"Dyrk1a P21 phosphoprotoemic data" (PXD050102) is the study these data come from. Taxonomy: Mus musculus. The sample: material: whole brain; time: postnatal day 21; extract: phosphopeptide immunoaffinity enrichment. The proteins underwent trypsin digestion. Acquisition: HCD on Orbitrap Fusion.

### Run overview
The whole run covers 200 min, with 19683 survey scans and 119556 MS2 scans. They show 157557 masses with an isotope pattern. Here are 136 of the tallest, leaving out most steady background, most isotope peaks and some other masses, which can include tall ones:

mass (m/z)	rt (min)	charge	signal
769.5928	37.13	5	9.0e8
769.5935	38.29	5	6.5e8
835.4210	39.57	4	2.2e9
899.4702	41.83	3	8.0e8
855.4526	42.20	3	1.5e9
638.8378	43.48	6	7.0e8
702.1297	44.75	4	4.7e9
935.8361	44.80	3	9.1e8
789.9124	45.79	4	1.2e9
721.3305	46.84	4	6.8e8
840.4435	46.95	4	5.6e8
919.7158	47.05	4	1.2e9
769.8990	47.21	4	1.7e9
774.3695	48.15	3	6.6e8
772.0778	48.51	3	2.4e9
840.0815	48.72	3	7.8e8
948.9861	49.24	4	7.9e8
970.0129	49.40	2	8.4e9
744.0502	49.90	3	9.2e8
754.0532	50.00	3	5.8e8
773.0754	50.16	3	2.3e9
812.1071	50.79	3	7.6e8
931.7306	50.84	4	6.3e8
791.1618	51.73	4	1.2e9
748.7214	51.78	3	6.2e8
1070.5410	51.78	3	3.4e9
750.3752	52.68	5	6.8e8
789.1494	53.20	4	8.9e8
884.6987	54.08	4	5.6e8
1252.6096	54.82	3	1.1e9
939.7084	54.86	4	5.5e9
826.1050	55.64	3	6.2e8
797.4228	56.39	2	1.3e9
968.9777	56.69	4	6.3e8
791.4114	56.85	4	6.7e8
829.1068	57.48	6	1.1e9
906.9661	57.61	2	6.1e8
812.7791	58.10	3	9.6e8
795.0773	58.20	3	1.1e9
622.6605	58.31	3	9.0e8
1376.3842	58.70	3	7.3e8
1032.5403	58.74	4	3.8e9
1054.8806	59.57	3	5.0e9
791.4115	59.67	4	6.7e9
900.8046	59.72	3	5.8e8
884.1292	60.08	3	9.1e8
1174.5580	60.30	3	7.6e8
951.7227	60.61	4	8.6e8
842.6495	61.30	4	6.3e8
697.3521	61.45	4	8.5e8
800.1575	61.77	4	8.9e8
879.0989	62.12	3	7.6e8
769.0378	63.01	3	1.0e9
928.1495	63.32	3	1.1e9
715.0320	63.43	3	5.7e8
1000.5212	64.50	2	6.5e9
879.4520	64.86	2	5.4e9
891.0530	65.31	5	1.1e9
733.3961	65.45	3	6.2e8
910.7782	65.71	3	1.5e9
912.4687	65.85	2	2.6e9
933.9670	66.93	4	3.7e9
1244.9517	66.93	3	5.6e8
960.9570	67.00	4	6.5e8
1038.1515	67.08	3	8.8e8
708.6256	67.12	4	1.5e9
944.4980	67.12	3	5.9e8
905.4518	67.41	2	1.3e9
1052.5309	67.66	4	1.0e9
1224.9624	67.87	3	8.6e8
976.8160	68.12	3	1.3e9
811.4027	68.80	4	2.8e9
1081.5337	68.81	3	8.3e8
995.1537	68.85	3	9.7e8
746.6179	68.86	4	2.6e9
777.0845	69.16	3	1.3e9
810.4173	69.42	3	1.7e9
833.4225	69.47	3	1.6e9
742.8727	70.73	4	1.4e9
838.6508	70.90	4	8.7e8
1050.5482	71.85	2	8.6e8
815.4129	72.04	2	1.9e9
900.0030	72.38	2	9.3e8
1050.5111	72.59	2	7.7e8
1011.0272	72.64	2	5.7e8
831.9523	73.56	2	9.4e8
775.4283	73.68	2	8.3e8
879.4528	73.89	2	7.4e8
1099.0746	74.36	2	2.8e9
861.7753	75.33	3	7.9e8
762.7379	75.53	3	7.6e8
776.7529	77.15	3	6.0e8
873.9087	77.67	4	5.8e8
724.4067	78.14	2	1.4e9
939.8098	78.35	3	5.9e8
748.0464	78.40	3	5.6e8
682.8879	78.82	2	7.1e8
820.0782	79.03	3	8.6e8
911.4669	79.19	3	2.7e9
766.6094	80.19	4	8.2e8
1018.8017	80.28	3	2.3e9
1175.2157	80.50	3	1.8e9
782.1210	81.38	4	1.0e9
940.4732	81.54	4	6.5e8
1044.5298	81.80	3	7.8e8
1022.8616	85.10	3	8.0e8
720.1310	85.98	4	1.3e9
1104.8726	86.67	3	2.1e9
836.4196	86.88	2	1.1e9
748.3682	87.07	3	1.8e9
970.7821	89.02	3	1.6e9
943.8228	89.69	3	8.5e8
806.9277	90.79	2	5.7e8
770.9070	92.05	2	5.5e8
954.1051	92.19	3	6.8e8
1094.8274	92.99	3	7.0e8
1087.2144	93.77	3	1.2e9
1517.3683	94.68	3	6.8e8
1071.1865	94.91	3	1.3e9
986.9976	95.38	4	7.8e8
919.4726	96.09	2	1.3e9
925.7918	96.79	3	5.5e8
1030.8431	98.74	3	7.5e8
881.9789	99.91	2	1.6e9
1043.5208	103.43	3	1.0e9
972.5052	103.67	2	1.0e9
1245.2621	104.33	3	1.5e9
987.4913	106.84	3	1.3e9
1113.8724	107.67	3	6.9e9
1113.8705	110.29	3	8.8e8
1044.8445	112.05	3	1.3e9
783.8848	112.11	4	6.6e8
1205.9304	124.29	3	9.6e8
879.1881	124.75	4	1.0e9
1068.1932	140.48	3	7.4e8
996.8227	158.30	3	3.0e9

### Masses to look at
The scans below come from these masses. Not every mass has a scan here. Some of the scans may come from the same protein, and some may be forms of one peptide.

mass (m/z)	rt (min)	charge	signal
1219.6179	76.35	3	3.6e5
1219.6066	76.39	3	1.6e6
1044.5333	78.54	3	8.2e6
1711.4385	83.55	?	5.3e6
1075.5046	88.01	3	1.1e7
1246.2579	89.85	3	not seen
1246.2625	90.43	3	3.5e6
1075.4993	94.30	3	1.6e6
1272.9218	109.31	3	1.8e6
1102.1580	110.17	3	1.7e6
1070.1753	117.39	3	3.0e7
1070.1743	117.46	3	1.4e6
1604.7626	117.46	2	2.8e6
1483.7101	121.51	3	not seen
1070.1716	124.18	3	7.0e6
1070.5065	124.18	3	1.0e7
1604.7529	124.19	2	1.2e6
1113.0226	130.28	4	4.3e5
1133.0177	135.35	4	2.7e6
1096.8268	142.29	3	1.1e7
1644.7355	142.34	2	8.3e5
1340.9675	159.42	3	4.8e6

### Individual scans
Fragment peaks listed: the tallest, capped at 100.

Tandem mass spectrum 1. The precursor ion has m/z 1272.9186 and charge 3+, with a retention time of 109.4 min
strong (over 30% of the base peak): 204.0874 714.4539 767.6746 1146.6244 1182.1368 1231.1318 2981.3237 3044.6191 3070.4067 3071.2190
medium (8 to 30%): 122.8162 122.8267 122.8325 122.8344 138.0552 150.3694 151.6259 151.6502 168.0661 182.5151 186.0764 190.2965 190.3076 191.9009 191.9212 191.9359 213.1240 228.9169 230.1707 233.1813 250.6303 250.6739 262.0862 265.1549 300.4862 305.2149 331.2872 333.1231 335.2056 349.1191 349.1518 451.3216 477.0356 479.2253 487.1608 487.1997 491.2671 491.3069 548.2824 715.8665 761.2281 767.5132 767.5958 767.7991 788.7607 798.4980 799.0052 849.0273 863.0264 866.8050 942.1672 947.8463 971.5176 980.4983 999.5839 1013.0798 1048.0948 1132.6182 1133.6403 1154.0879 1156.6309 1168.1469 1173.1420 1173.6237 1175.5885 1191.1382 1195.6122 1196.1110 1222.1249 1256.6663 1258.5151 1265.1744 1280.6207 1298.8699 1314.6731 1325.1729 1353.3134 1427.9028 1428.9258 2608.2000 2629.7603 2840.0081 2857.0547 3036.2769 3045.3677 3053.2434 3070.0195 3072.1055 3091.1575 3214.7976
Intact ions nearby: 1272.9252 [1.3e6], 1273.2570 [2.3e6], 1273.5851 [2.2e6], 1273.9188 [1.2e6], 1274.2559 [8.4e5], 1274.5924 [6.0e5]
Fragment annotation: 265.1549 y2; 1258.5151 y11; 1298.8699 b3; 1427.9028 b4; 714.4539 b4++; 798.4980 b6++; 863.0264 b7++; 1013.0798 b10++; 1195.6122 b13-H3PO4++; 1231.1318 b14-H3PO4++; 305.2149 intact tag; 1196.1110 b13-H3PO4++ M+1
What it could be:
- (+304.21)-K(+304.21)EK(+304.21)EPAEGNES(+79.97)S(+79.97)EAPS(+79.97)PVNAM(+15.99)NSFV | possible, 60%
- (+304.21)-K(+304.21)EK(+304.21)EPAEGNES(+79.97)S(+79.97)EAPSPVNAM(+15.99)NS(+79.97)FV | unlikely, 20%
The site of the modification is ambiguous.
From: Neuronal cell adhesion molecule (Nrcam, Q810U4), if the peptide is right

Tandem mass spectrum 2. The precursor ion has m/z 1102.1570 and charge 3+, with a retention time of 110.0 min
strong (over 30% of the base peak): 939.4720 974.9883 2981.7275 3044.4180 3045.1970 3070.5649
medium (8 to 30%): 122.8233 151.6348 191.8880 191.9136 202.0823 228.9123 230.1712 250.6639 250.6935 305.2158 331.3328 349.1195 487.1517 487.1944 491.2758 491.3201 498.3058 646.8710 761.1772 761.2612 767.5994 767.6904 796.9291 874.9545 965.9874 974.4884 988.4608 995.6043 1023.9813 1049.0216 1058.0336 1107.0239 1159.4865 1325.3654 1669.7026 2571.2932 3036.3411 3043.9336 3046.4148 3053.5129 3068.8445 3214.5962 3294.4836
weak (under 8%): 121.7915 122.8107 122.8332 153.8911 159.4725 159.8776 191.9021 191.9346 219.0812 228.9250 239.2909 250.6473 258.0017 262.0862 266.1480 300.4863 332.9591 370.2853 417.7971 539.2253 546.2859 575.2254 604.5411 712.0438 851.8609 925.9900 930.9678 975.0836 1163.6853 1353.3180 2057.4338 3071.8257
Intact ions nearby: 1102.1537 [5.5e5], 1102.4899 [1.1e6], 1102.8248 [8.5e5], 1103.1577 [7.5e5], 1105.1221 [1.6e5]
Fragment annotation: 995.6043 b3; 498.3058 b3++; 1163.6853 b5; 646.8710 b6++; 796.9291 b9++; 988.4608 b12++; 1023.9813 b13++; 874.9545 b11-H3PO4++; 939.4720 b12-H3PO4++; 974.9883 b13-H3PO4++; 1107.0239 b15-H3PO4++; 349.1195 internal-M(+15.99)NS; 575.2254 internal-PS(+79.97)PVN; 305.2158 intact tag
What it could be:
- (+304.21)-EK(+304.21)EPAEGNES(+79.97)SEAPS(+79.97)PVNAM(+15.99)NSFV | possible, 50%
- (+304.21)-EK(+304.21)EPAEGNESS(+79.97)EAPS(+79.97)PVNAM(+15.99)NSFV | unlikely, 30%
- (+304.21)-EK(+304.21)EPAEGNES(+79.97)SEAPSPVNAM(+15.99)NS(+79.97)FV | unlikely, 5%
The site of the modification is ambiguous.
From: Neuronal cell adhesion molecule (Nrcam, Q810U4)

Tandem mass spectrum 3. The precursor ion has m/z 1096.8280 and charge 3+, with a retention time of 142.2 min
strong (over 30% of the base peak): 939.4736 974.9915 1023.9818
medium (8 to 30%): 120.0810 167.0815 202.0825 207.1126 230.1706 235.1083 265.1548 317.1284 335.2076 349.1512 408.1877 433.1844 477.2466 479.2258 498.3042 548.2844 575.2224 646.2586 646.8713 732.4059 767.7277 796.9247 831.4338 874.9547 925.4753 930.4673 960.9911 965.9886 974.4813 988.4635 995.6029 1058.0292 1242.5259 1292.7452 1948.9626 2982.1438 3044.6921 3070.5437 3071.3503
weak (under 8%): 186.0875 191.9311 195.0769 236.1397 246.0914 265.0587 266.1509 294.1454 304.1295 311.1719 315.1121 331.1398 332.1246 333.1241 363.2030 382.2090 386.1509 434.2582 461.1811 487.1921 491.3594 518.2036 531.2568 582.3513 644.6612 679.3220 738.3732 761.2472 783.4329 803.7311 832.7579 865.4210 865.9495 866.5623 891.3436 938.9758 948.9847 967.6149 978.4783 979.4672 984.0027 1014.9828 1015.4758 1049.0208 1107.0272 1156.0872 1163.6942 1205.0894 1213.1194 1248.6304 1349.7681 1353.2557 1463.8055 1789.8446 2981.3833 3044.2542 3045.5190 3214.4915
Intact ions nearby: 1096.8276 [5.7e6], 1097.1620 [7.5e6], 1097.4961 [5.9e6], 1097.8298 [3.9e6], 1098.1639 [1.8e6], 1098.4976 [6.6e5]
Fragment annotation: 265.1548 y2; 978.4783 y9; 1242.5259 y11; 434.2582 b1; 866.5623 b2; 995.6029 b3; 498.3042 b3++; 1163.6942 b5; 582.3513 b5++; 1292.7452 b6; 646.8713 b6++; 1349.7681 b7; 1463.8055 b8; 732.4059 b8++; 796.9247 b9++; 988.4635 b12++; 1023.9818 b13++; 831.4338 b10-H3PO4++; 874.9547 b11-H3PO4++; 939.4736 b12-H3PO4++; 979.4672 b12-H2O++; 1948.9626 b13-H3PO4; 974.9915 b13-H3PO4++; 1014.9828 b13-H2O++; 1015.4758 b13-NH3++; 1107.0272 b15-H3PO4++; 1205.0894 b17-H3PO4++; 967.6149 a3; 186.0875 internal-NA; 202.0825 internal-NS; 207.1126 internal-SF-CO; 235.1083 internal-SF; 246.0914 internal-MN; 265.0587 internal-PS(+79.97); 311.1719 internal-PVN; 315.1121 internal-MNS-H2O; 317.1284 internal-NAM; 331.1398 internal-NSF-H2O; 333.1241 internal-MNS; 349.1512 internal-NSF; 382.2090 internal-PVNA; 461.1811 internal-PS(+79.97)PV; 575.2224 internal-PS(+79.97)PVN; 646.2586 internal-PS(+79.97)PVNA; 120.0810 imm F
What it could be:
- (+304.21)-EK(+304.21)EPAEGNES(+79.97)SEAPS(+79.97)PVNAMNSFV | probable, 90%
- (+304.21)-EK(+304.21)EPAEGNESS(+79.97)EAPS(+79.97)PVNAMNSFV | unlikely, 5%
The site of the modification is ambiguous.
From: Neuronal cell adhesion molecule (Nrcam, Q810U4)

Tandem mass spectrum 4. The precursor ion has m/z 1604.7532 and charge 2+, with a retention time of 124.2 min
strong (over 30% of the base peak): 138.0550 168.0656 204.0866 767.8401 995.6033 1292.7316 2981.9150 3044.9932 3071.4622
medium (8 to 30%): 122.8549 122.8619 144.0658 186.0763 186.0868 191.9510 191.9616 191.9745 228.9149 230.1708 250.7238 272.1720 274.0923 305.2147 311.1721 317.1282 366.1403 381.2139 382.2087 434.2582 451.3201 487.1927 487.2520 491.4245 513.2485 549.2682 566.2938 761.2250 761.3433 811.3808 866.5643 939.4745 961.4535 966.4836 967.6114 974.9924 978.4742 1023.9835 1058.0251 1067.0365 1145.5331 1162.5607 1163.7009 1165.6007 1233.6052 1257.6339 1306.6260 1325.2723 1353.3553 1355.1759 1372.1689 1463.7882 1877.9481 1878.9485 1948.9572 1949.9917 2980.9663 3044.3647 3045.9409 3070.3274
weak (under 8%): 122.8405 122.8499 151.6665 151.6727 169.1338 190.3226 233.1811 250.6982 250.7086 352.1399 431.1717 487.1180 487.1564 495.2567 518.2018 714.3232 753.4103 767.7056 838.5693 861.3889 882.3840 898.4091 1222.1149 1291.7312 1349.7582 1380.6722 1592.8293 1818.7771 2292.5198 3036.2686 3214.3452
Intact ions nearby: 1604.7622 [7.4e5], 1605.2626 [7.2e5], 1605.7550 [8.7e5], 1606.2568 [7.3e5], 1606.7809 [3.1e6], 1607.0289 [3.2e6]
Against scan 3, this peptide measures about 79.97 Da lighter. Recurring here: that scan's b2, b3, b5, b6, b7, b8, b13++ and y9. Moved by the same mass: that scan's y11 to 1162.5607.
Fragment annotation: 978.4742 y9; 1162.5607 y11; 1233.6052 y12; 434.2582 b1; 866.5643 b2; 995.6033 b3; 1163.7009 b5; 1292.7316 b6; 1349.7582 b7; 1463.7882 b8; 1592.8293 b9; 1023.9835 b13++; 1306.6260 b19++; 961.4535 y9-NH3; 1145.5331 y11-NH3; 1818.7771 y18-H3PO4; 1877.9481 b12-H3PO4; 939.4745 b12-H3PO4++; 1948.9572 b13-H3PO4; 974.9924 b13-H3PO4++; 1067.0365 b15-H3PO4++; 1222.1149 b18-H3PO4++; 1257.6339 b19-H3PO4++; 838.5693 a2; 967.6114 a3; 311.1721 internal-PVN; 317.1282 internal-NAM; 381.2139 internal-PSPV; 382.2087 internal-PVNA; 431.1717 internal-NAMN; 495.2567 internal-PSPVN; 513.2485 internal-PVNAM; 566.2938 internal-PSPVNA; 305.2147 intact tag; 1878.9485 b12-H3PO4 M+1
What it could be:
- (+304.21)-EK(+304.21)EPAEGNES(+79.97)SEAPSPVNAMNSFV | likely, 65%
- (+304.21)-EK(+304.21)EPAEGNESS(+79.97)EAPSPVNAMNSFV | unlikely, 35%
The site of the modification is ambiguous.
From: Neuronal cell adhesion molecule (Nrcam, Q810U4)

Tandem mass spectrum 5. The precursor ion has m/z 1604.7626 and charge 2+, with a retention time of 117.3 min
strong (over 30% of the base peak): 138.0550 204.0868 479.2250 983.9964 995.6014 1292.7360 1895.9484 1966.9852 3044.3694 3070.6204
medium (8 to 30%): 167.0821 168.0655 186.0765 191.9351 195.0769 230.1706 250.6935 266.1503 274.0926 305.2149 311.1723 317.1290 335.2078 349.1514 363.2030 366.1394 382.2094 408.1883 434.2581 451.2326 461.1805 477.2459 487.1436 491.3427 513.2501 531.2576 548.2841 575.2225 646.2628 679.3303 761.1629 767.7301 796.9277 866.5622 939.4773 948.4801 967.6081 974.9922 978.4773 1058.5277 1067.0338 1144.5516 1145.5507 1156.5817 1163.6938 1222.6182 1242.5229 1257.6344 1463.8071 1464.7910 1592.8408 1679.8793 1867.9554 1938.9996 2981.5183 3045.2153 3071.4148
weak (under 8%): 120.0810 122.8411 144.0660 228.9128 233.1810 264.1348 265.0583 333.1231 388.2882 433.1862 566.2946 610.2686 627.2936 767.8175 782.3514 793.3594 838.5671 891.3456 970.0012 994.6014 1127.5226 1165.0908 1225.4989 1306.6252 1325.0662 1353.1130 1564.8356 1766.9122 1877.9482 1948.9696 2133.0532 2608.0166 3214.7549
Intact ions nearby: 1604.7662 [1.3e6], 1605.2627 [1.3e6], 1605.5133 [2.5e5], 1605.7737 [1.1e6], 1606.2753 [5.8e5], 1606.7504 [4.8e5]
Compared with scan 3, the neutral mass is about 79.95 Da lighter. Shared peaks include scan 3's b1, b2, b3, b5, b6, b8, y9 and y11. Moved by the same mass, divided by the ion's charge: scan 3's b12++ to 948.4801, b13++ to 983.9964.
Fragment annotation: 782.3514 y7; 978.4773 y9; 1242.5229 y11; 434.2581 b1; 866.5622 b2; 995.6014 b3; 1163.6938 b5; 1292.7360 b6; 1463.8071 b8; 1592.8408 b9; 1679.8793 b10; 1766.9122 b11; 1895.9484 b12; 948.4801 b12++; 1966.9852 b13; 983.9964 b13++; 1306.6252 b19++; 1144.5516 y11-H3PO4; 1225.4989 y11-NH3; 1877.9482 b12-H2O; 939.4773 b12-H2O++; 1948.9696 b13-H2O; 974.9922 b13-H2O++; 2133.0532 b15-H3PO4; 1067.0338 b15-H3PO4++; 1165.0908 b17-H3PO4++; 1257.6344 b19-H3PO4++; 838.5671 a2; 967.6081 a3; 1867.9554 a12; 1938.9996 a13; 265.0583 internal-PS(+79.97); 311.1723 internal-PVN; 317.1290 internal-NAM; 333.1231 internal-MNS; 349.1514 internal-NSF; 382.2094 internal-PVNA; 461.1805 internal-PS(+79.97)PV; 513.2501 internal-PVNAM; 575.2225 internal-PS(+79.97)PVN; 627.2936 internal-PVNAMN; 646.2628 internal-PS(+79.97)PVNA; 120.0810 imm F; 305.2149 intact tag; 1145.5507 y11-H3PO4 M+1
What it could be:
- (+304.21)-EK(+304.21)EPAEGNESSEAPS(+79.97)PVNAMNSFV | confident, 99%
From: Neuronal cell adhesion molecule (Nrcam, Q810U4)

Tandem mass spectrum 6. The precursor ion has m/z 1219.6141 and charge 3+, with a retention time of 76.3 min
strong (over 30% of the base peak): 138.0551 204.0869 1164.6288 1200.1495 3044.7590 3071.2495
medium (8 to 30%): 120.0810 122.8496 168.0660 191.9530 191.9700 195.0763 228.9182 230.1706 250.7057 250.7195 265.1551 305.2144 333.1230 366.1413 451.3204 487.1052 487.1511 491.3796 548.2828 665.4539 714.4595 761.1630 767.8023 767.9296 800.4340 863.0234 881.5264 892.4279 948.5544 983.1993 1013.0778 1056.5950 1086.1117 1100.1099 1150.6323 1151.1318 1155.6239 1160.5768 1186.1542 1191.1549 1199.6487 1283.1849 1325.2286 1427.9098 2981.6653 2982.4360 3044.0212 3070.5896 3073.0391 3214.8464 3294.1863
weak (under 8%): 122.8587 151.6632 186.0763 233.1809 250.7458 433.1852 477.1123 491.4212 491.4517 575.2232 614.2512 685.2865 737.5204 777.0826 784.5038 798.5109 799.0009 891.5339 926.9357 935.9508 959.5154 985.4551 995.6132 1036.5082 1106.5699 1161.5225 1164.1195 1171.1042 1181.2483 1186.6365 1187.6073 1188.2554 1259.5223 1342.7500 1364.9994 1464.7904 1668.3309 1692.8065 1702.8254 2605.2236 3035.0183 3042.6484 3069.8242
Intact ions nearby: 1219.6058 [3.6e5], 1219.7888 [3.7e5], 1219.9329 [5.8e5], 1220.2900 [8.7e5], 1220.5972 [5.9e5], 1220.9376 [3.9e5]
Fragment annotation: 265.1551 y2; 737.5204 b1; 1427.9098 b4; 714.4595 b4++; 863.0234 b7++; 891.5339 b8++; 948.5544 b9++; 1013.0778 b10++; 1056.5950 b11++; 1100.1099 b12++; 1164.6288 b13++; 1200.1495 b14++; 1155.6239 b13-H2O++; 1191.1549 b14-H2O++; 1283.1849 b16-H3PO4++; 333.1230 internal-NAM(+15.99); 575.2232 internal-PS(+79.97)PVN; 120.0810 imm F; 305.2144 intact tag
What it could be:
- (+304.21)-K(+304.21)EK(+304.21)EPAEGNESSEAPS(+79.97)PVNAM(+15.99)NSFV | probable, 95%
From: Neuronal cell adhesion molecule (Nrcam, Q810U4)

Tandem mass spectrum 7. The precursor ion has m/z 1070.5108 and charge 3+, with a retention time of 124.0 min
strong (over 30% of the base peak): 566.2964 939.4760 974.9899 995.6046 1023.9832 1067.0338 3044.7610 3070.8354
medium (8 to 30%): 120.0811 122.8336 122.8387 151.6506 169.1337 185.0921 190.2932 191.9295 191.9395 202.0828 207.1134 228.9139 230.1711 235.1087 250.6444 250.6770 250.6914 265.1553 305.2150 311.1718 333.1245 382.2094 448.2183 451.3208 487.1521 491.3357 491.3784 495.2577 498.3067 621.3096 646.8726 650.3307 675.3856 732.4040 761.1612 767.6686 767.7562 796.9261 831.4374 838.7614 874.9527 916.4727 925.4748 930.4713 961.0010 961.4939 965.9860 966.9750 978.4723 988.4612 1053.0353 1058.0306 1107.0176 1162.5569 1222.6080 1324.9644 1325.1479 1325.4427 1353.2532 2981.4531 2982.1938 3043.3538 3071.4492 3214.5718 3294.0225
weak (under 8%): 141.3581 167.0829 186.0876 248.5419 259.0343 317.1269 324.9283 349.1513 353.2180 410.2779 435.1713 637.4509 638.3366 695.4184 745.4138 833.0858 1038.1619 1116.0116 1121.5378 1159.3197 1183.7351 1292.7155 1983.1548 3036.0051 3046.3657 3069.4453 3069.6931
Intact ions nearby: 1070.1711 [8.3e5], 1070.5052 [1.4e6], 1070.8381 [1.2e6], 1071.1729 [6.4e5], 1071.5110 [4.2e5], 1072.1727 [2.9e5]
Fragment annotation: 265.1553 y2; 978.4723 y9; 1162.5569 y11; 995.6046 b3; 498.3067 b3++; 646.8726 b6++; 675.3856 b7++; 732.4040 b8++; 796.9261 b9++; 988.4612 b12++; 1023.9832 b13++; 448.2183 y4-H2O; 831.4374 b10-H3PO4++; 874.9527 b11-H3PO4++; 939.4760 b12-H3PO4++; 974.9899 b13-H3PO4++; 1067.0338 b15-H3PO4++; 1107.0176 b15-H2O++; 311.1718 internal-PVN; 317.1269 internal-NAM; 333.1245 internal-MNS; 349.1513 internal-NSF; 382.2094 internal-PVNA; 495.2577 internal-PSPVN; 566.2964 internal-PSPVNA; 120.0811 imm F; 305.2150 intact tag
What it could be:
- (+304.21)-EK(+304.21)EPAEGNES(+79.97)SEAPSPVNAMNSFV with an M+1 precursor | probable, 85%
From: Neuronal cell adhesion molecule (Nrcam, Q810U4)

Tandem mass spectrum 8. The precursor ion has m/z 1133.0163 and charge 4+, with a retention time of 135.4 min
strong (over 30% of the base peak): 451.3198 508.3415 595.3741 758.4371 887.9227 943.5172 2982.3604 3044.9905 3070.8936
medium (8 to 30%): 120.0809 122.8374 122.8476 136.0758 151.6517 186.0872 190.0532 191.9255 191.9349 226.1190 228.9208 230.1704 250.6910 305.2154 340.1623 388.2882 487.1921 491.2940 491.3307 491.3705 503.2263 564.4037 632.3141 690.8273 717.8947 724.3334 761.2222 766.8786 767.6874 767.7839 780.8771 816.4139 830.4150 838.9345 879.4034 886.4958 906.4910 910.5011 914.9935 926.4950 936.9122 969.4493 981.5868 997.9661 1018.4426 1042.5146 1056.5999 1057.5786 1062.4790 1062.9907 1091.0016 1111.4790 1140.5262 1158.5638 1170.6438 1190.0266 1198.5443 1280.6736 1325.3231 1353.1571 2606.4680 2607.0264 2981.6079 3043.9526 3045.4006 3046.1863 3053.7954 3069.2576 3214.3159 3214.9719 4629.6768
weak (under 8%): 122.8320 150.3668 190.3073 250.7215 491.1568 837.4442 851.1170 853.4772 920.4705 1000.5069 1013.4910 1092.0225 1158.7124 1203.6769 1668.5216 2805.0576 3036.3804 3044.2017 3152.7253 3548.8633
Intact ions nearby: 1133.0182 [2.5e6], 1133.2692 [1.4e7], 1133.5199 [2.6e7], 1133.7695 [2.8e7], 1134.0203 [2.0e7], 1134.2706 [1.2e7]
Fragment annotation: 451.3198 y1; 508.3415 y2; 595.3741 y3; 758.4371 y4; 886.4958 y5; 943.5172 y6; 1056.5999 y7; 1203.6769 y8; 981.5868 b3; 491.2940 b3++; 632.3141 b5++; 879.4034 b9++; 936.9122 b10++; 1018.4426 b11++; 1111.4790 b13++; 926.4950 y6-NH3; 1280.6736 b6-H3PO4; 724.3334 b7-H3PO4++; 780.8771 b8-H3PO4++; 830.4150 b9-H3PO4++; 887.9227 b10-H3PO4++; 969.4493 b11-H3PO4++; 997.9661 b12-H3PO4++; 1062.4790 b13-H3PO4++; 1091.0016 b14-H3PO4++; 1140.5262 b15-H3PO4++; 186.0872 internal-GQ; 120.0809 imm F; 136.0758 imm Y; 305.2154 intact tag
What it could be:
- (+304.21)-K(+304.21)EDS(+79.97)DDS(+79.97)LVDYGEGVNGQFNEDGSFIGQYSGK(+304.21) | confident, 99%
From: Neuronal cell adhesion molecule (Nrcam, Q810U4)

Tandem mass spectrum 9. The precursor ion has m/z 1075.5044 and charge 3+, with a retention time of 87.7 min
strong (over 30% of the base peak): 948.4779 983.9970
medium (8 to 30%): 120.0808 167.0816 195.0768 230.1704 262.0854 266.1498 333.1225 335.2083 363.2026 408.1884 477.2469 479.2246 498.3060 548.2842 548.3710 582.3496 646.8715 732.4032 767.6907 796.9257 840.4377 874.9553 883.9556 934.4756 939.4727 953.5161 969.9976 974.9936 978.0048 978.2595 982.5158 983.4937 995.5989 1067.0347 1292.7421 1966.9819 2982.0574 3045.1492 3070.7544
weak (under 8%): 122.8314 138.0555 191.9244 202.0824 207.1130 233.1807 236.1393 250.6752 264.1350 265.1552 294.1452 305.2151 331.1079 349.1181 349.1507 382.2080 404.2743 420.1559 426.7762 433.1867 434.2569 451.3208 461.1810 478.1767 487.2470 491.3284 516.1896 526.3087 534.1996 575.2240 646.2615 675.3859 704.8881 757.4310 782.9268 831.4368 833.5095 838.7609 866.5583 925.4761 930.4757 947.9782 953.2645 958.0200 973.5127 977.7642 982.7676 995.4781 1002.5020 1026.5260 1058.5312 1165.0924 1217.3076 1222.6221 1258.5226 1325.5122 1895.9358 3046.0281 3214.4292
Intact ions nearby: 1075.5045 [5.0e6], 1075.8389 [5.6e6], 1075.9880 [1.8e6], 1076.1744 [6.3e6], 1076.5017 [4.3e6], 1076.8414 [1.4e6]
Against scan 5, the neutral mass is about 15.98 Da heavier. Shared peaks include scan 5's b1, b2, b3, b6, b12, b12++, b13 and b13++. Moved by the same mass: that scan's y11 to 1258.5226.
Fragment annotation: 265.1552 y2; 1258.5226 y11; 434.2569 b1; 866.5583 b2; 995.5989 b3; 498.3060 b3++; 582.3496 b5++; 1292.7421 b6; 646.8715 b6++; 675.3859 b7++; 732.4032 b8++; 796.9257 b9++; 840.4377 b10++; 883.9556 b11++; 1895.9358 b12; 948.4779 b12++; 1966.9819 b13; 983.9970 b13++; 831.4368 b10-H2O++; 874.9553 b11-H2O++; 939.4727 b12-H2O++; 974.9936 b13-H2O++; 1067.0347 b15-H3PO4++; 1165.0924 b17-H3PO4++; 202.0824 internal-NS; 262.0854 internal-M(+15.99)N; 331.1079 internal-M(+15.99)NS-H2O; 333.1225 internal-NAM(+15.99); 349.1181 internal-M(+15.99)NS; 349.1507 internal-NSF; 382.2080 internal-PVNA; 420.1559 internal-AM(+15.99)NS; 461.1810 internal-PS(+79.97)PV; 575.2240 internal-PS(+79.97)PVN; 646.2615 internal-PS(+79.97)PVNA; 120.0808 imm F; 305.2151 intact tag
What it could be:
- (+304.21)-EK(+304.21)EPAEGNESSEAPS(+79.97)PVNAM(+15.99)NSFV | confident, 98%
From: Neuronal cell adhesion molecule (Nrcam, Q810U4)

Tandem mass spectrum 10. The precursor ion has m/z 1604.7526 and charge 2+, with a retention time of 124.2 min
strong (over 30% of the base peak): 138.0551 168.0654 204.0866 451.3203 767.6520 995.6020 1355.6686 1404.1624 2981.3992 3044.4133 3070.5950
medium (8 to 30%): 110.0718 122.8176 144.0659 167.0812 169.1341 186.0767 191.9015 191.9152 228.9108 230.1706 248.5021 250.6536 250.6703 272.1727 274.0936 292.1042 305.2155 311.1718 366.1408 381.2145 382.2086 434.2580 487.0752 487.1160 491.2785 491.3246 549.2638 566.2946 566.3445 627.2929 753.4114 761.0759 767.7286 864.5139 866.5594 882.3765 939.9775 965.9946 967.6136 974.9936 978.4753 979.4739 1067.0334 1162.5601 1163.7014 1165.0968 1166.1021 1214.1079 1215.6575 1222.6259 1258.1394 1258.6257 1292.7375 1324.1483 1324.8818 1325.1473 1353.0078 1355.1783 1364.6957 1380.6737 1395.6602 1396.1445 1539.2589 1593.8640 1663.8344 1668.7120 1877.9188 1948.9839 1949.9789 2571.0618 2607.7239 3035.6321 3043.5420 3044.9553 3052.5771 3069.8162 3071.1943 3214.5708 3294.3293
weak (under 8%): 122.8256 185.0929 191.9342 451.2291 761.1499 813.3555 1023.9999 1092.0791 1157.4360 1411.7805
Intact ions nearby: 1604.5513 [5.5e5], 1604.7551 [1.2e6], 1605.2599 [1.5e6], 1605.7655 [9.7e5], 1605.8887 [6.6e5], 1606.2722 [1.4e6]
The same precursor as scan 5, but 7 min later. A modification may sit on another residue here, which would move the fragments between the two sites. The peaks in common include that scan's b1, b2, b3, b5, b6 and y9.
Fragment annotation: 978.4753 y9; 1162.5601 y11; 434.2580 b1; 866.5594 b2; 995.6020 b3; 1163.7014 b5; 1292.7375 b6; 1948.9839 b13-H3PO4; 974.9936 b13-H3PO4++; 1067.0334 b15-H3PO4++; 1165.0968 b17-H3PO4++; 967.6136 a3; 305.2155 intact tag; 979.4739 y9 M+1; 1949.9789 b13-H3PO4 M+1
What it could be:
- (+304.21)-EK(+304.21)EPAEGNES(+79.97)SEAPSPVNAMNSFV | possible, 60%
- (+304.21)-EK(+304.21)EPAEGNESS(+79.97)EAPSPVNAMNSFV | unlikely, 30%
The site of the modification is ambiguous.
From: Neuronal cell adhesion molecule (Nrcam, Q810U4)

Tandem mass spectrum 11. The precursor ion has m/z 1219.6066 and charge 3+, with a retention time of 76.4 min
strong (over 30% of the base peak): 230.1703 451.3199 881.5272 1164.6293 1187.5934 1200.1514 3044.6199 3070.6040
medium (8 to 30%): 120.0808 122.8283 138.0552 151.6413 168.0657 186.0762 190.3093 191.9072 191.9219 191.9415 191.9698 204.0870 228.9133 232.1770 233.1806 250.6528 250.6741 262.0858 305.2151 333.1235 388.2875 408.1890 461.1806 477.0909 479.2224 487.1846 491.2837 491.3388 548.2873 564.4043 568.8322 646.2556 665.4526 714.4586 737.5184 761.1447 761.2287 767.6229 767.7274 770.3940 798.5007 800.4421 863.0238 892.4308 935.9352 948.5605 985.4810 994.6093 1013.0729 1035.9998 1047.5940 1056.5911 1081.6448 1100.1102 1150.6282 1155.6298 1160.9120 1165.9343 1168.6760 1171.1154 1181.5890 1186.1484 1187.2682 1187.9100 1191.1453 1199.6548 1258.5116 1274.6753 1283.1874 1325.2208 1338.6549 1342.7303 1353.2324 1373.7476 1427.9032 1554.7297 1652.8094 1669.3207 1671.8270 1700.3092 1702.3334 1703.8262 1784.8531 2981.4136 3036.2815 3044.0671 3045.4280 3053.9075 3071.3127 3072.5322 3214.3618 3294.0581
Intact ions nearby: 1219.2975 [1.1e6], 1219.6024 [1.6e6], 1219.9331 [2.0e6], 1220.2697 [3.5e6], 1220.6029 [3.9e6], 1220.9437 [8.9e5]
Same precursor as scan 6 and at about the same time. The peaks in common include scan 6's b4++, b7++, b9++, b10++, b11++, b12++, b13++ and b14++.
Fragment annotation: 1258.5116 y11; 737.5184 b1; 1427.9032 b4; 714.4586 b4++; 798.5007 b6++; 863.0238 b7++; 948.5605 b9++; 1013.0729 b10++; 1056.5911 b11++; 1100.1102 b12++; 1164.6293 b13++; 1200.1514 b14++; 1047.5940 b11-H2O++; 1155.6298 b13-H2O++; 1191.1453 b14-H2O++; 1283.1874 b16-H3PO4++; 333.1235 internal-NAM(+15.99); 461.1806 internal-PS(+79.97)PV; 120.0808 imm F; 305.2151 intact tag
What it could be:
- (+304.21)-K(+304.21)EK(+304.21)EPAEGNESSEAPS(+79.97)PVNAM(+15.99)NSFV | probable, 90%
From: Neuronal cell adhesion molecule (Nrcam, Q810U4)

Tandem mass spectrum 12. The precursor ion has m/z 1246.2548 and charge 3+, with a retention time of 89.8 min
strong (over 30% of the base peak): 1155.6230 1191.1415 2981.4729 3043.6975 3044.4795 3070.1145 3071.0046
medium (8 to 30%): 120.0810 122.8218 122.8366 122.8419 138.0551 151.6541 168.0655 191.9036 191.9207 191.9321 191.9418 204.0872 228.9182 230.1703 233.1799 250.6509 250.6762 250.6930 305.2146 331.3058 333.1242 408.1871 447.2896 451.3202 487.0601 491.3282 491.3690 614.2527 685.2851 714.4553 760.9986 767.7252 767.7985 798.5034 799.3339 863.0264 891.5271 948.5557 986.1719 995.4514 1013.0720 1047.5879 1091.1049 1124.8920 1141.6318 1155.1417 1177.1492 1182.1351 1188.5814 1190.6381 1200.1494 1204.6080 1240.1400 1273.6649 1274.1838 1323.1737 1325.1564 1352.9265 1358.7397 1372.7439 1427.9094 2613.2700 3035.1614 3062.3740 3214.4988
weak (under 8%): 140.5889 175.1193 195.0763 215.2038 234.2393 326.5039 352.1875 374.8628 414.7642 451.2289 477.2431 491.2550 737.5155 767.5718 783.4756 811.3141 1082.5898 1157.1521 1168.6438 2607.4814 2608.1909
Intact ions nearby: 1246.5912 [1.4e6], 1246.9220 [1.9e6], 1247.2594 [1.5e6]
Relative to scan 6, the neutral mass is about 79.92 Da heavier. Shared peaks include scan 6's b1, b4, b4++, b7++, b8++, b9++ and b10++. Moved by the same mass, divided by the ion's charge: that scan's b13++ to 1204.6080.
Fragment annotation: 352.1875 y3; 737.5155 b1; 1427.9094 b4; 714.4553 b4++; 798.5034 b6++; 863.0264 b7++; 891.5271 b8++; 948.5557 b9++; 1013.0720 b10++; 1204.6080 b13++; 1240.1400 b14++; 1047.5879 b11-H3PO4++; 1091.1049 b12-H3PO4++; 1155.6230 b13-H3PO4++; 1191.1415 b14-H3PO4++; 1323.1737 b16-H3PO4++; 333.1242 internal-NAM(+15.99); 120.0810 imm F; 305.2146 intact tag
What it could be:
- (+304.21)-K(+304.21)EK(+304.21)EPAEGNES(+79.97)SEAPS(+79.97)PVNAM(+15.99)NSFV | probable, 95%
- (+304.21)-K(+304.21)EK(+304.21)EPAEGNESS(+79.97)EAPS(+79.97)PVNAM(+15.99)NSFV | unlikely, 5%
The site of the modification is ambiguous.
From: Neuronal cell adhesion molecule (Nrcam, Q810U4)

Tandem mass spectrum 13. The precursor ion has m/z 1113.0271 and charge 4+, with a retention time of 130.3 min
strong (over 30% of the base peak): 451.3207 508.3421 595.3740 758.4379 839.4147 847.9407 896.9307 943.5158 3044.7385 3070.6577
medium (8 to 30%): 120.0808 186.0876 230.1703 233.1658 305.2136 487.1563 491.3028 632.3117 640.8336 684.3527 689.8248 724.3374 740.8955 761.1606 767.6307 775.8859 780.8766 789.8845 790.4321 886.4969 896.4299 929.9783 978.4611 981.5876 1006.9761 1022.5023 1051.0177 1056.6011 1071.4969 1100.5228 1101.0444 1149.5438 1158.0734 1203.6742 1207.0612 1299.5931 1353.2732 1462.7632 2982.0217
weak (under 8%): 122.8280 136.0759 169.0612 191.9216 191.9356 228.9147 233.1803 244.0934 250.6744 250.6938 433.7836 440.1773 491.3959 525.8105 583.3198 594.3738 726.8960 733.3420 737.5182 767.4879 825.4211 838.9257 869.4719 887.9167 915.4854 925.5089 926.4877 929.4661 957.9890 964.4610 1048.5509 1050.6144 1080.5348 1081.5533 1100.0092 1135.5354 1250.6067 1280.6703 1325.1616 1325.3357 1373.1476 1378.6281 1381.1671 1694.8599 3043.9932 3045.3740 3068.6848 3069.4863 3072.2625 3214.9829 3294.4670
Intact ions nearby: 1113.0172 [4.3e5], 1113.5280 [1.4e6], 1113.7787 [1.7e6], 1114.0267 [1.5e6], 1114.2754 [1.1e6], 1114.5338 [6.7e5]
Compared with scan 8, this peptide measures about 79.96 Da lighter. Shared peaks include that scan's y1, y2, y3, y4, y5, y6, y7 and y8. Shifted by that mass, divided by the ion's charge: scan 8's b9++ to 839.4147, b10++ to 896.9307, b11++ to 978.4611, b13++ to 1071.4969.
Fragment annotation: 451.3207 y1; 508.3421 y2; 595.3740 y3; 758.4379 y4; 886.4969 y5; 943.5158 y6; 1056.6011 y7; 1203.6742 y8; 1462.7632 y11; 737.5182 b1; 433.7836 b2++; 981.5876 b3; 491.3028 b3++; 632.3117 b5++; 1378.6281 b6; 689.8248 b6++; 733.3420 b7++; 789.8845 b8++; 839.4147 b9++; 896.9307 b10++; 978.4611 b11++; 1006.9761 b12++; 1071.4969 b13++; 1100.0092 b14++; 1149.5438 b15++; 869.4719 y5-NH3; 925.5089 y6-H2O; 926.4877 y6-NH3; 1050.6144 b4-H3PO4; 525.8105 b4-H3PO4++; 583.3198 b5-H3PO4++; 1280.6703 b6-H3PO4; 640.8336 b6-H3PO4++; 684.3527 b7-H3PO4++; 724.3374 b7-H2O++; 740.8955 b8-H3PO4++; 780.8766 b8-H2O++; 790.4321 b9-H3PO4++; 1694.8599 b10-H3PO4; 847.9407 b10-H3PO4++; 887.9167 b10-H2O++; 929.4661 b11-H3PO4++; 957.9890 b12-H3PO4++; 1022.5023 b13-H3PO4++; 1051.0177 b14-H3PO4++; 186.0876 internal-GQ; 244.0934 internal-NE; 120.0808 imm F; 136.0759 imm Y; 305.2136 intact tag
What it could be:
- (+304.21)-K(+304.21)EDS(+79.97)DDSLVDYGEGVNGQFNEDGSFIGQYSGK(+304.21) | confident, 99%
From: Neuronal cell adhesion molecule (Nrcam, Q810U4)

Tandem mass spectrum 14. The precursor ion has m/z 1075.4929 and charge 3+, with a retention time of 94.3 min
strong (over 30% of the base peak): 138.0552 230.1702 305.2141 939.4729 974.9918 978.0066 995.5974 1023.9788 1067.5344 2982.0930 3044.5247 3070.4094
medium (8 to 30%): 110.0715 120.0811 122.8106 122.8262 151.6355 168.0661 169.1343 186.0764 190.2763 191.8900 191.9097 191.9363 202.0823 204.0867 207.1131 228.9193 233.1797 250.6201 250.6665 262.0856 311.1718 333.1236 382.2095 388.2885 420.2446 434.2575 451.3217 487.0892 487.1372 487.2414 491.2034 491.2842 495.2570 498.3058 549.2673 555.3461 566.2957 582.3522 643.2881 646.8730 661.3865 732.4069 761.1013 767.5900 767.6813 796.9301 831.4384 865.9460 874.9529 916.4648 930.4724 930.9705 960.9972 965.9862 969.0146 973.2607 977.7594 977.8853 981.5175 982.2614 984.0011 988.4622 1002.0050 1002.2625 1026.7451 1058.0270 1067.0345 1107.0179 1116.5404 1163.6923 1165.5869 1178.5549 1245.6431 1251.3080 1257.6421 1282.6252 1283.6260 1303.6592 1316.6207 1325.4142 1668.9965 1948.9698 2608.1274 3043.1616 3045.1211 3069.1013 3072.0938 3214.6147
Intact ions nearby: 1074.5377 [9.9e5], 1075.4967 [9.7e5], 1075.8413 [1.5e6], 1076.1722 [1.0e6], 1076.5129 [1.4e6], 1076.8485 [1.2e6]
The same precursor as scan 9, but 7 min later. A modification may sit on another residue here, which would move the fragments between the two sites. Shared peaks include scan 9's b1, b3, b3++, b5++, b6++, b8++ and b9++.
Fragment annotation: 1178.5549 y11; 434.2575 b1; 995.5974 b3; 498.3058 b3++; 1163.6923 b5; 582.3522 b5++; 646.8730 b6++; 732.4069 b8++; 796.9301 b9++; 988.4622 b12++; 1023.9788 b13++; 549.2673 y5-CH4SO; 930.4724 y9-CH4SO; 831.4384 b10-H3PO4++; 874.9529 b11-H3PO4++; 939.4729 b12-H3PO4++; 1948.9698 b13-H3PO4; 974.9918 b13-H3PO4++; 1067.0345 b15-H3PO4++; 1107.0179 b15-H2O++; 1257.6421 b19-H3PO4++; 311.1718 internal-PVN; 333.1236 internal-NAM(+15.99); 382.2095 internal-PVNA; 495.2570 internal-PSPVN; 566.2957 internal-PSPVNA; 643.2881 internal-PVNAM(+15.99)N; 120.0811 imm F; 305.2141 intact tag; 1067.5344 b15-H3PO4++ M+1
What it could be:
- (+304.21)-EK(+304.21)EPAEGNES(+79.97)SEAPSPVNAM(+15.99)NSFV | probable, 85%
- (+304.21)-EK(+304.21)EPAEGNESS(+79.97)EAPSPVNAM(+15.99)NSFV | unlikely, 5%
The site of the modification is ambiguous.
From: Neuronal cell adhesion molecule (Nrcam, Q810U4)

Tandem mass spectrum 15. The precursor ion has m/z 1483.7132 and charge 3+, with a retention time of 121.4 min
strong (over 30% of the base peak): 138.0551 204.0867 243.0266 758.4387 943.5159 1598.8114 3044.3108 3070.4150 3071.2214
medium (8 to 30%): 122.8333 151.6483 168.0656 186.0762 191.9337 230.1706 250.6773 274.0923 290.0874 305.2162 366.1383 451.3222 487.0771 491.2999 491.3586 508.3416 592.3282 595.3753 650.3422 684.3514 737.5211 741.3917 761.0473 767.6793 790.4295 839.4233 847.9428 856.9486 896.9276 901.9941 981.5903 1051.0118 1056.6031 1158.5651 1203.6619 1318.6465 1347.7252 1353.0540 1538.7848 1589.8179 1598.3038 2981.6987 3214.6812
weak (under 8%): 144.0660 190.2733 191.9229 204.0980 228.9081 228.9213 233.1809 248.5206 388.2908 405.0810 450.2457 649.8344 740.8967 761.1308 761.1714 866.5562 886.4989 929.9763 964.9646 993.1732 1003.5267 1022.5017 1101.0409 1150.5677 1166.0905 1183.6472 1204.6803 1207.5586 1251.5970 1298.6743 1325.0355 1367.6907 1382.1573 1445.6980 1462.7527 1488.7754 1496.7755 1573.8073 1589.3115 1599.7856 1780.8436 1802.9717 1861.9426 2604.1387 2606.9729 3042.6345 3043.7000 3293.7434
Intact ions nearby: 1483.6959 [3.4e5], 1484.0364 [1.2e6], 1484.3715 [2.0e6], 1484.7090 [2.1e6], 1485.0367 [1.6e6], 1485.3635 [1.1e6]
Same neutral mass as scan 13, in a different charge state, but 9 min earlier. A modification may sit on another residue here, which would move the fragments between the two sites. Recurring here: that scan's y2, y3, y4, y5, y6, y7, y8 and y11.
Fragment annotation: 451.3222 y1; 508.3416 y2; 595.3753 y3; 758.4387 y4; 886.4989 y5; 943.5159 y6; 1056.6031 y7; 1203.6619 y8; 1347.7252 y10; 1462.7527 y11; 737.5211 b1; 866.5562 b2; 981.5903 b3; 491.2999 b3++; 1183.6472 b5; 592.3282 b5++; 1298.6743 b6; 649.8344 b6++; 839.4233 b9++; 896.9276 b10++; 1367.6907 b7-H3PO4; 684.3514 b7-H3PO4++; 740.8967 b8-H3PO4++; 790.4295 b9-H3PO4++; 847.9428 b10-H3PO4++; 1022.5017 b13-H3PO4++; 1051.0118 b14-H3PO4++; 305.2162 intact tag; 741.3917 b8-H3PO4++ M+1
What it could be:
- (+304.21)-K(+304.21)EDSDDS(+79.97)LVDYGEGVNGQFNEDGSFIGQYSGK(+304.21) | confident, 99%
From: Neuronal cell adhesion molecule (Nrcam, Q810U4)

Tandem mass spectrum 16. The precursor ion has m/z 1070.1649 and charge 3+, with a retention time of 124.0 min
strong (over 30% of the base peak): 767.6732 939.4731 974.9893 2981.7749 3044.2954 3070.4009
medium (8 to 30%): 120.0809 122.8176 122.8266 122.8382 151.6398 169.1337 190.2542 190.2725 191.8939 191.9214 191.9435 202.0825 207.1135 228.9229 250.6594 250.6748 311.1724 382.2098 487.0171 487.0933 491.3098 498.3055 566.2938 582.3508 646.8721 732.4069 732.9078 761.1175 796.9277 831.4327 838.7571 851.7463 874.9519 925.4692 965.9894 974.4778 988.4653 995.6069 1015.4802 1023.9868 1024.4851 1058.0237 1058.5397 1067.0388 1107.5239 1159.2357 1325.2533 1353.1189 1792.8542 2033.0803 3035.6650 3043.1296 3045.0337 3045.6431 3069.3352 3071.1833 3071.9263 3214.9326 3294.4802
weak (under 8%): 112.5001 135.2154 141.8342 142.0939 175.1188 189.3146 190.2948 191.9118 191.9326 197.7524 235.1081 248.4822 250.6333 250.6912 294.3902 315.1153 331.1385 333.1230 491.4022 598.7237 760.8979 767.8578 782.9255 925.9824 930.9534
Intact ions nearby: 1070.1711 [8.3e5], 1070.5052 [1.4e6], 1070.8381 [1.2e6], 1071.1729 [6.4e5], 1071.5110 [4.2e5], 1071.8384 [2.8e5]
Relative to scan 3, this peptide measures about 79.99 Da lighter. Recurring here: scan 3's b3, b3++, b5++, b6++, b8++, b9++, b12++ and b13++.
Fragment annotation: 995.6069 b3; 498.3055 b3++; 582.3508 b5++; 646.8721 b6++; 732.4069 b8++; 796.9277 b9++; 988.4653 b12++; 1023.9868 b13++; 831.4327 b10-H3PO4++; 874.9519 b11-H3PO4++; 939.4731 b12-H3PO4++; 974.9893 b13-H3PO4++; 1015.4802 b13-NH3++; 1067.0388 b15-H3PO4++; 1107.5239 b15-NH3++; 311.1724 internal-PVN; 315.1153 internal-MNS-H2O; 333.1230 internal-MNS; 382.2098 internal-PVNA; 566.2938 internal-PSPVNA; 120.0809 imm F; 732.9078 b8++ M+1; 1024.4851 b13++ M+1
What it could be:
- (+304.21)-EK(+304.21)EPAEGNES(+79.97)SEAPSPVNAMNSFV | likely, 80%
- (+304.21)-EK(+304.21)EPAEGNESS(+79.97)EAPSPVNAMNSFV | unlikely, 10%
The site of the modification is ambiguous.
From: Neuronal cell adhesion molecule (Nrcam, Q810U4)

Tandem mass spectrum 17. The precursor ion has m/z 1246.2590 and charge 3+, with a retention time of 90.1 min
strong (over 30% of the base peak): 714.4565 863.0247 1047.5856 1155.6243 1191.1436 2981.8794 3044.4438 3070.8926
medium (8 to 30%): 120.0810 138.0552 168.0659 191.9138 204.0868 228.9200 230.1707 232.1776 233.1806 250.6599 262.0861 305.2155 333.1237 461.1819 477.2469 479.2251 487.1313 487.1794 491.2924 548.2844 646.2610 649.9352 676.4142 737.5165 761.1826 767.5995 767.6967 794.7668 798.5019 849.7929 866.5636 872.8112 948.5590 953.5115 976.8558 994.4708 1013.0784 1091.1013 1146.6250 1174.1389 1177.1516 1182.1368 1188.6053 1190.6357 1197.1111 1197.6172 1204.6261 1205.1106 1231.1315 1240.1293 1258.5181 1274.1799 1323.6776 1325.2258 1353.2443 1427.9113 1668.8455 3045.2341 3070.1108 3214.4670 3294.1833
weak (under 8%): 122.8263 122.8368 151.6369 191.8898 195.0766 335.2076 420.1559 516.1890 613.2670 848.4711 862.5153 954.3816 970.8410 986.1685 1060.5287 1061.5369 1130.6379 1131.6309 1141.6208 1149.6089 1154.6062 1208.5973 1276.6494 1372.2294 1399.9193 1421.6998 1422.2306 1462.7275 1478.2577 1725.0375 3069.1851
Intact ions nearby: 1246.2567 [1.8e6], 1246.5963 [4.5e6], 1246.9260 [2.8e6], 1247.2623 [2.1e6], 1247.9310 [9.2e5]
Same precursor as scan 12 and at about the same time. Shared peaks include that scan's b4, b4++, b6++, b7++, b9++, b10++, b13++ and b14++.
Fragment annotation: 613.2670 y5; 994.4708 y9; 1258.5181 y11; 737.5165 b1; 866.5636 b2; 649.9352 b3++; 1427.9113 b4; 714.4565 b4++; 798.5019 b6++; 1725.0375 b7; 863.0247 b7++; 948.5590 b9++; 1013.0784 b10++; 1204.6261 b13++; 1240.1293 b14++; 1047.5856 b11-H3PO4++; 1091.1013 b12-H3PO4++; 1155.6243 b13-H3PO4++; 1191.1436 b14-H3PO4++; 1231.1315 b14-H2O++; 1478.2577 b19-H3PO4++; 1399.9193 a4; 333.1237 internal-NAM(+15.99); 420.1559 internal-AM(+15.99)NS; 461.1819 internal-PS(+79.97)PV; 646.2610 internal-PS(+79.97)PVNA; 120.0810 imm F; 305.2155 intact tag
What it could be:
- (+304.21)-K(+304.21)EK(+304.21)EPAEGNES(+79.97)SEAPS(+79.97)PVNAM(+15.99)NSFV | probable, 90%
- (+304.21)-K(+304.21)EK(+304.21)EPAEGNESS(+79.97)EAPS(+79.97)PVNAM(+15.99)NSFV | unlikely, 10%
The site of the modification is ambiguous.
From: Neuronal cell adhesion molecule (Nrcam, Q810U4)

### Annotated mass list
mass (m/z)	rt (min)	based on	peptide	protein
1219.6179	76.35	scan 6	(+304.21)-K(+304.21)EK(+304.21)EPAEGNESSEAPS(+79.97)PVNAM(+15.99)NSFV	Nrcam
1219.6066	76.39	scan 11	(+304.21)-K(+304.21)EK(+304.21)EPAEGNESSEAPS(+79.97)PVNAM(+15.99)NSFV	Nrcam
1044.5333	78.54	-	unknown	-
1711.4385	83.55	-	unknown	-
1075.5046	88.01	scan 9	(+304.21)-EK(+304.21)EPAEGNESSEAPS(+79.97)PVNAM(+15.99)NSFV	Nrcam
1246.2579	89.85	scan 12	(+304.21)-K(+304.21)EK(+304.21)EPAEGNES(+79.97)SEAPS(+79.97)PVNAM(+15.99)NSFV (site uncertain)	Nrcam
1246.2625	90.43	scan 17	(+304.21)-K(+304.21)EK(+304.21)EPAEGNES(+79.97)SEAPS(+79.97)PVNAM(+15.99)NSFV (site uncertain)	Nrcam
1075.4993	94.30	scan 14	(+304.21)-EK(+304.21)EPAEGNES(+79.97)SEAPSPVNAM(+15.99)NSFV (site uncertain)	Nrcam
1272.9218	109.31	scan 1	(+304.21)-K(+304.21)EK(+304.21)EPAEGNES(+79.97)S(+79.97)EAPS(+79.97)PVNAM(+15.99)NSFV (uncertain)	Nrcam, if the peptide is right
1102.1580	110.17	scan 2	(+304.21)-EK(+304.21)EPAEGNES(+79.97)SEAPS(+79.97)PVNAM(+15.99)NSFV (site uncertain)	Nrcam
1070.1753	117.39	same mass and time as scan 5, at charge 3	(+304.21)-EK(+304.21)EPAEGNESSEAPS(+79.97)PVNAMNSFV	Nrcam
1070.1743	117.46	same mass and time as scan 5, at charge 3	(+304.21)-EK(+304.21)EPAEGNESSEAPS(+79.97)PVNAMNSFV	Nrcam
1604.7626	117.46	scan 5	(+304.21)-EK(+304.21)EPAEGNESSEAPS(+79.97)PVNAMNSFV	Nrcam
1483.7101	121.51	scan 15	(+304.21)-K(+304.21)EDSDDS(+79.97)LVDYGEGVNGQFNEDGSFIGQYSGK(+304.21)	Nrcam
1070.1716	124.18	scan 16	(+304.21)-EK(+304.21)EPAEGNES(+79.97)SEAPSPVNAMNSFV (site uncertain)	Nrcam
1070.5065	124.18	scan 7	(+304.21)-EK(+304.21)EPAEGNES(+79.97)SEAPSPVNAMNSFV with an M+1 precursor	Nrcam
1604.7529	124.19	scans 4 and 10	(+304.21)-EK(+304.21)EPAEGNES(+79.97)SEAPSPVNAMNSFV (site uncertain)	Nrcam
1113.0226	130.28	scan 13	(+304.21)-K(+304.21)EDS(+79.97)DDSLVDYGEGVNGQFNEDGSFIGQYSGK(+304.21)	Nrcam
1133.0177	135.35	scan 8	(+304.21)-K(+304.21)EDS(+79.97)DDS(+79.97)LVDYGEGVNGQFNEDGSFIGQYSGK(+304.21)	Nrcam
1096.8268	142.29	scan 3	(+304.21)-EK(+304.21)EPAEGNES(+79.97)SEAPS(+79.97)PVNAMNSFV (site uncertain)	Nrcam
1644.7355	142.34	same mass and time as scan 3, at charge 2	(+304.21)-EK(+304.21)EPAEGNES(+79.97)SEAPS(+79.97)PVNAMNSFV (site uncertain)	Nrcam
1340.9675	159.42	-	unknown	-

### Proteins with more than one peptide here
- Scans 2, 3, 4, 5, 6, 7, 8, 9, 10, 11, 12, 13, 14, 15, 16 and 17: 3 peptides of Neuronal cell adhesion molecule (Nrcam, Q810U4). These scans cover residues 1200-1256 of its 1256 residues. Scan 1 may belong here too.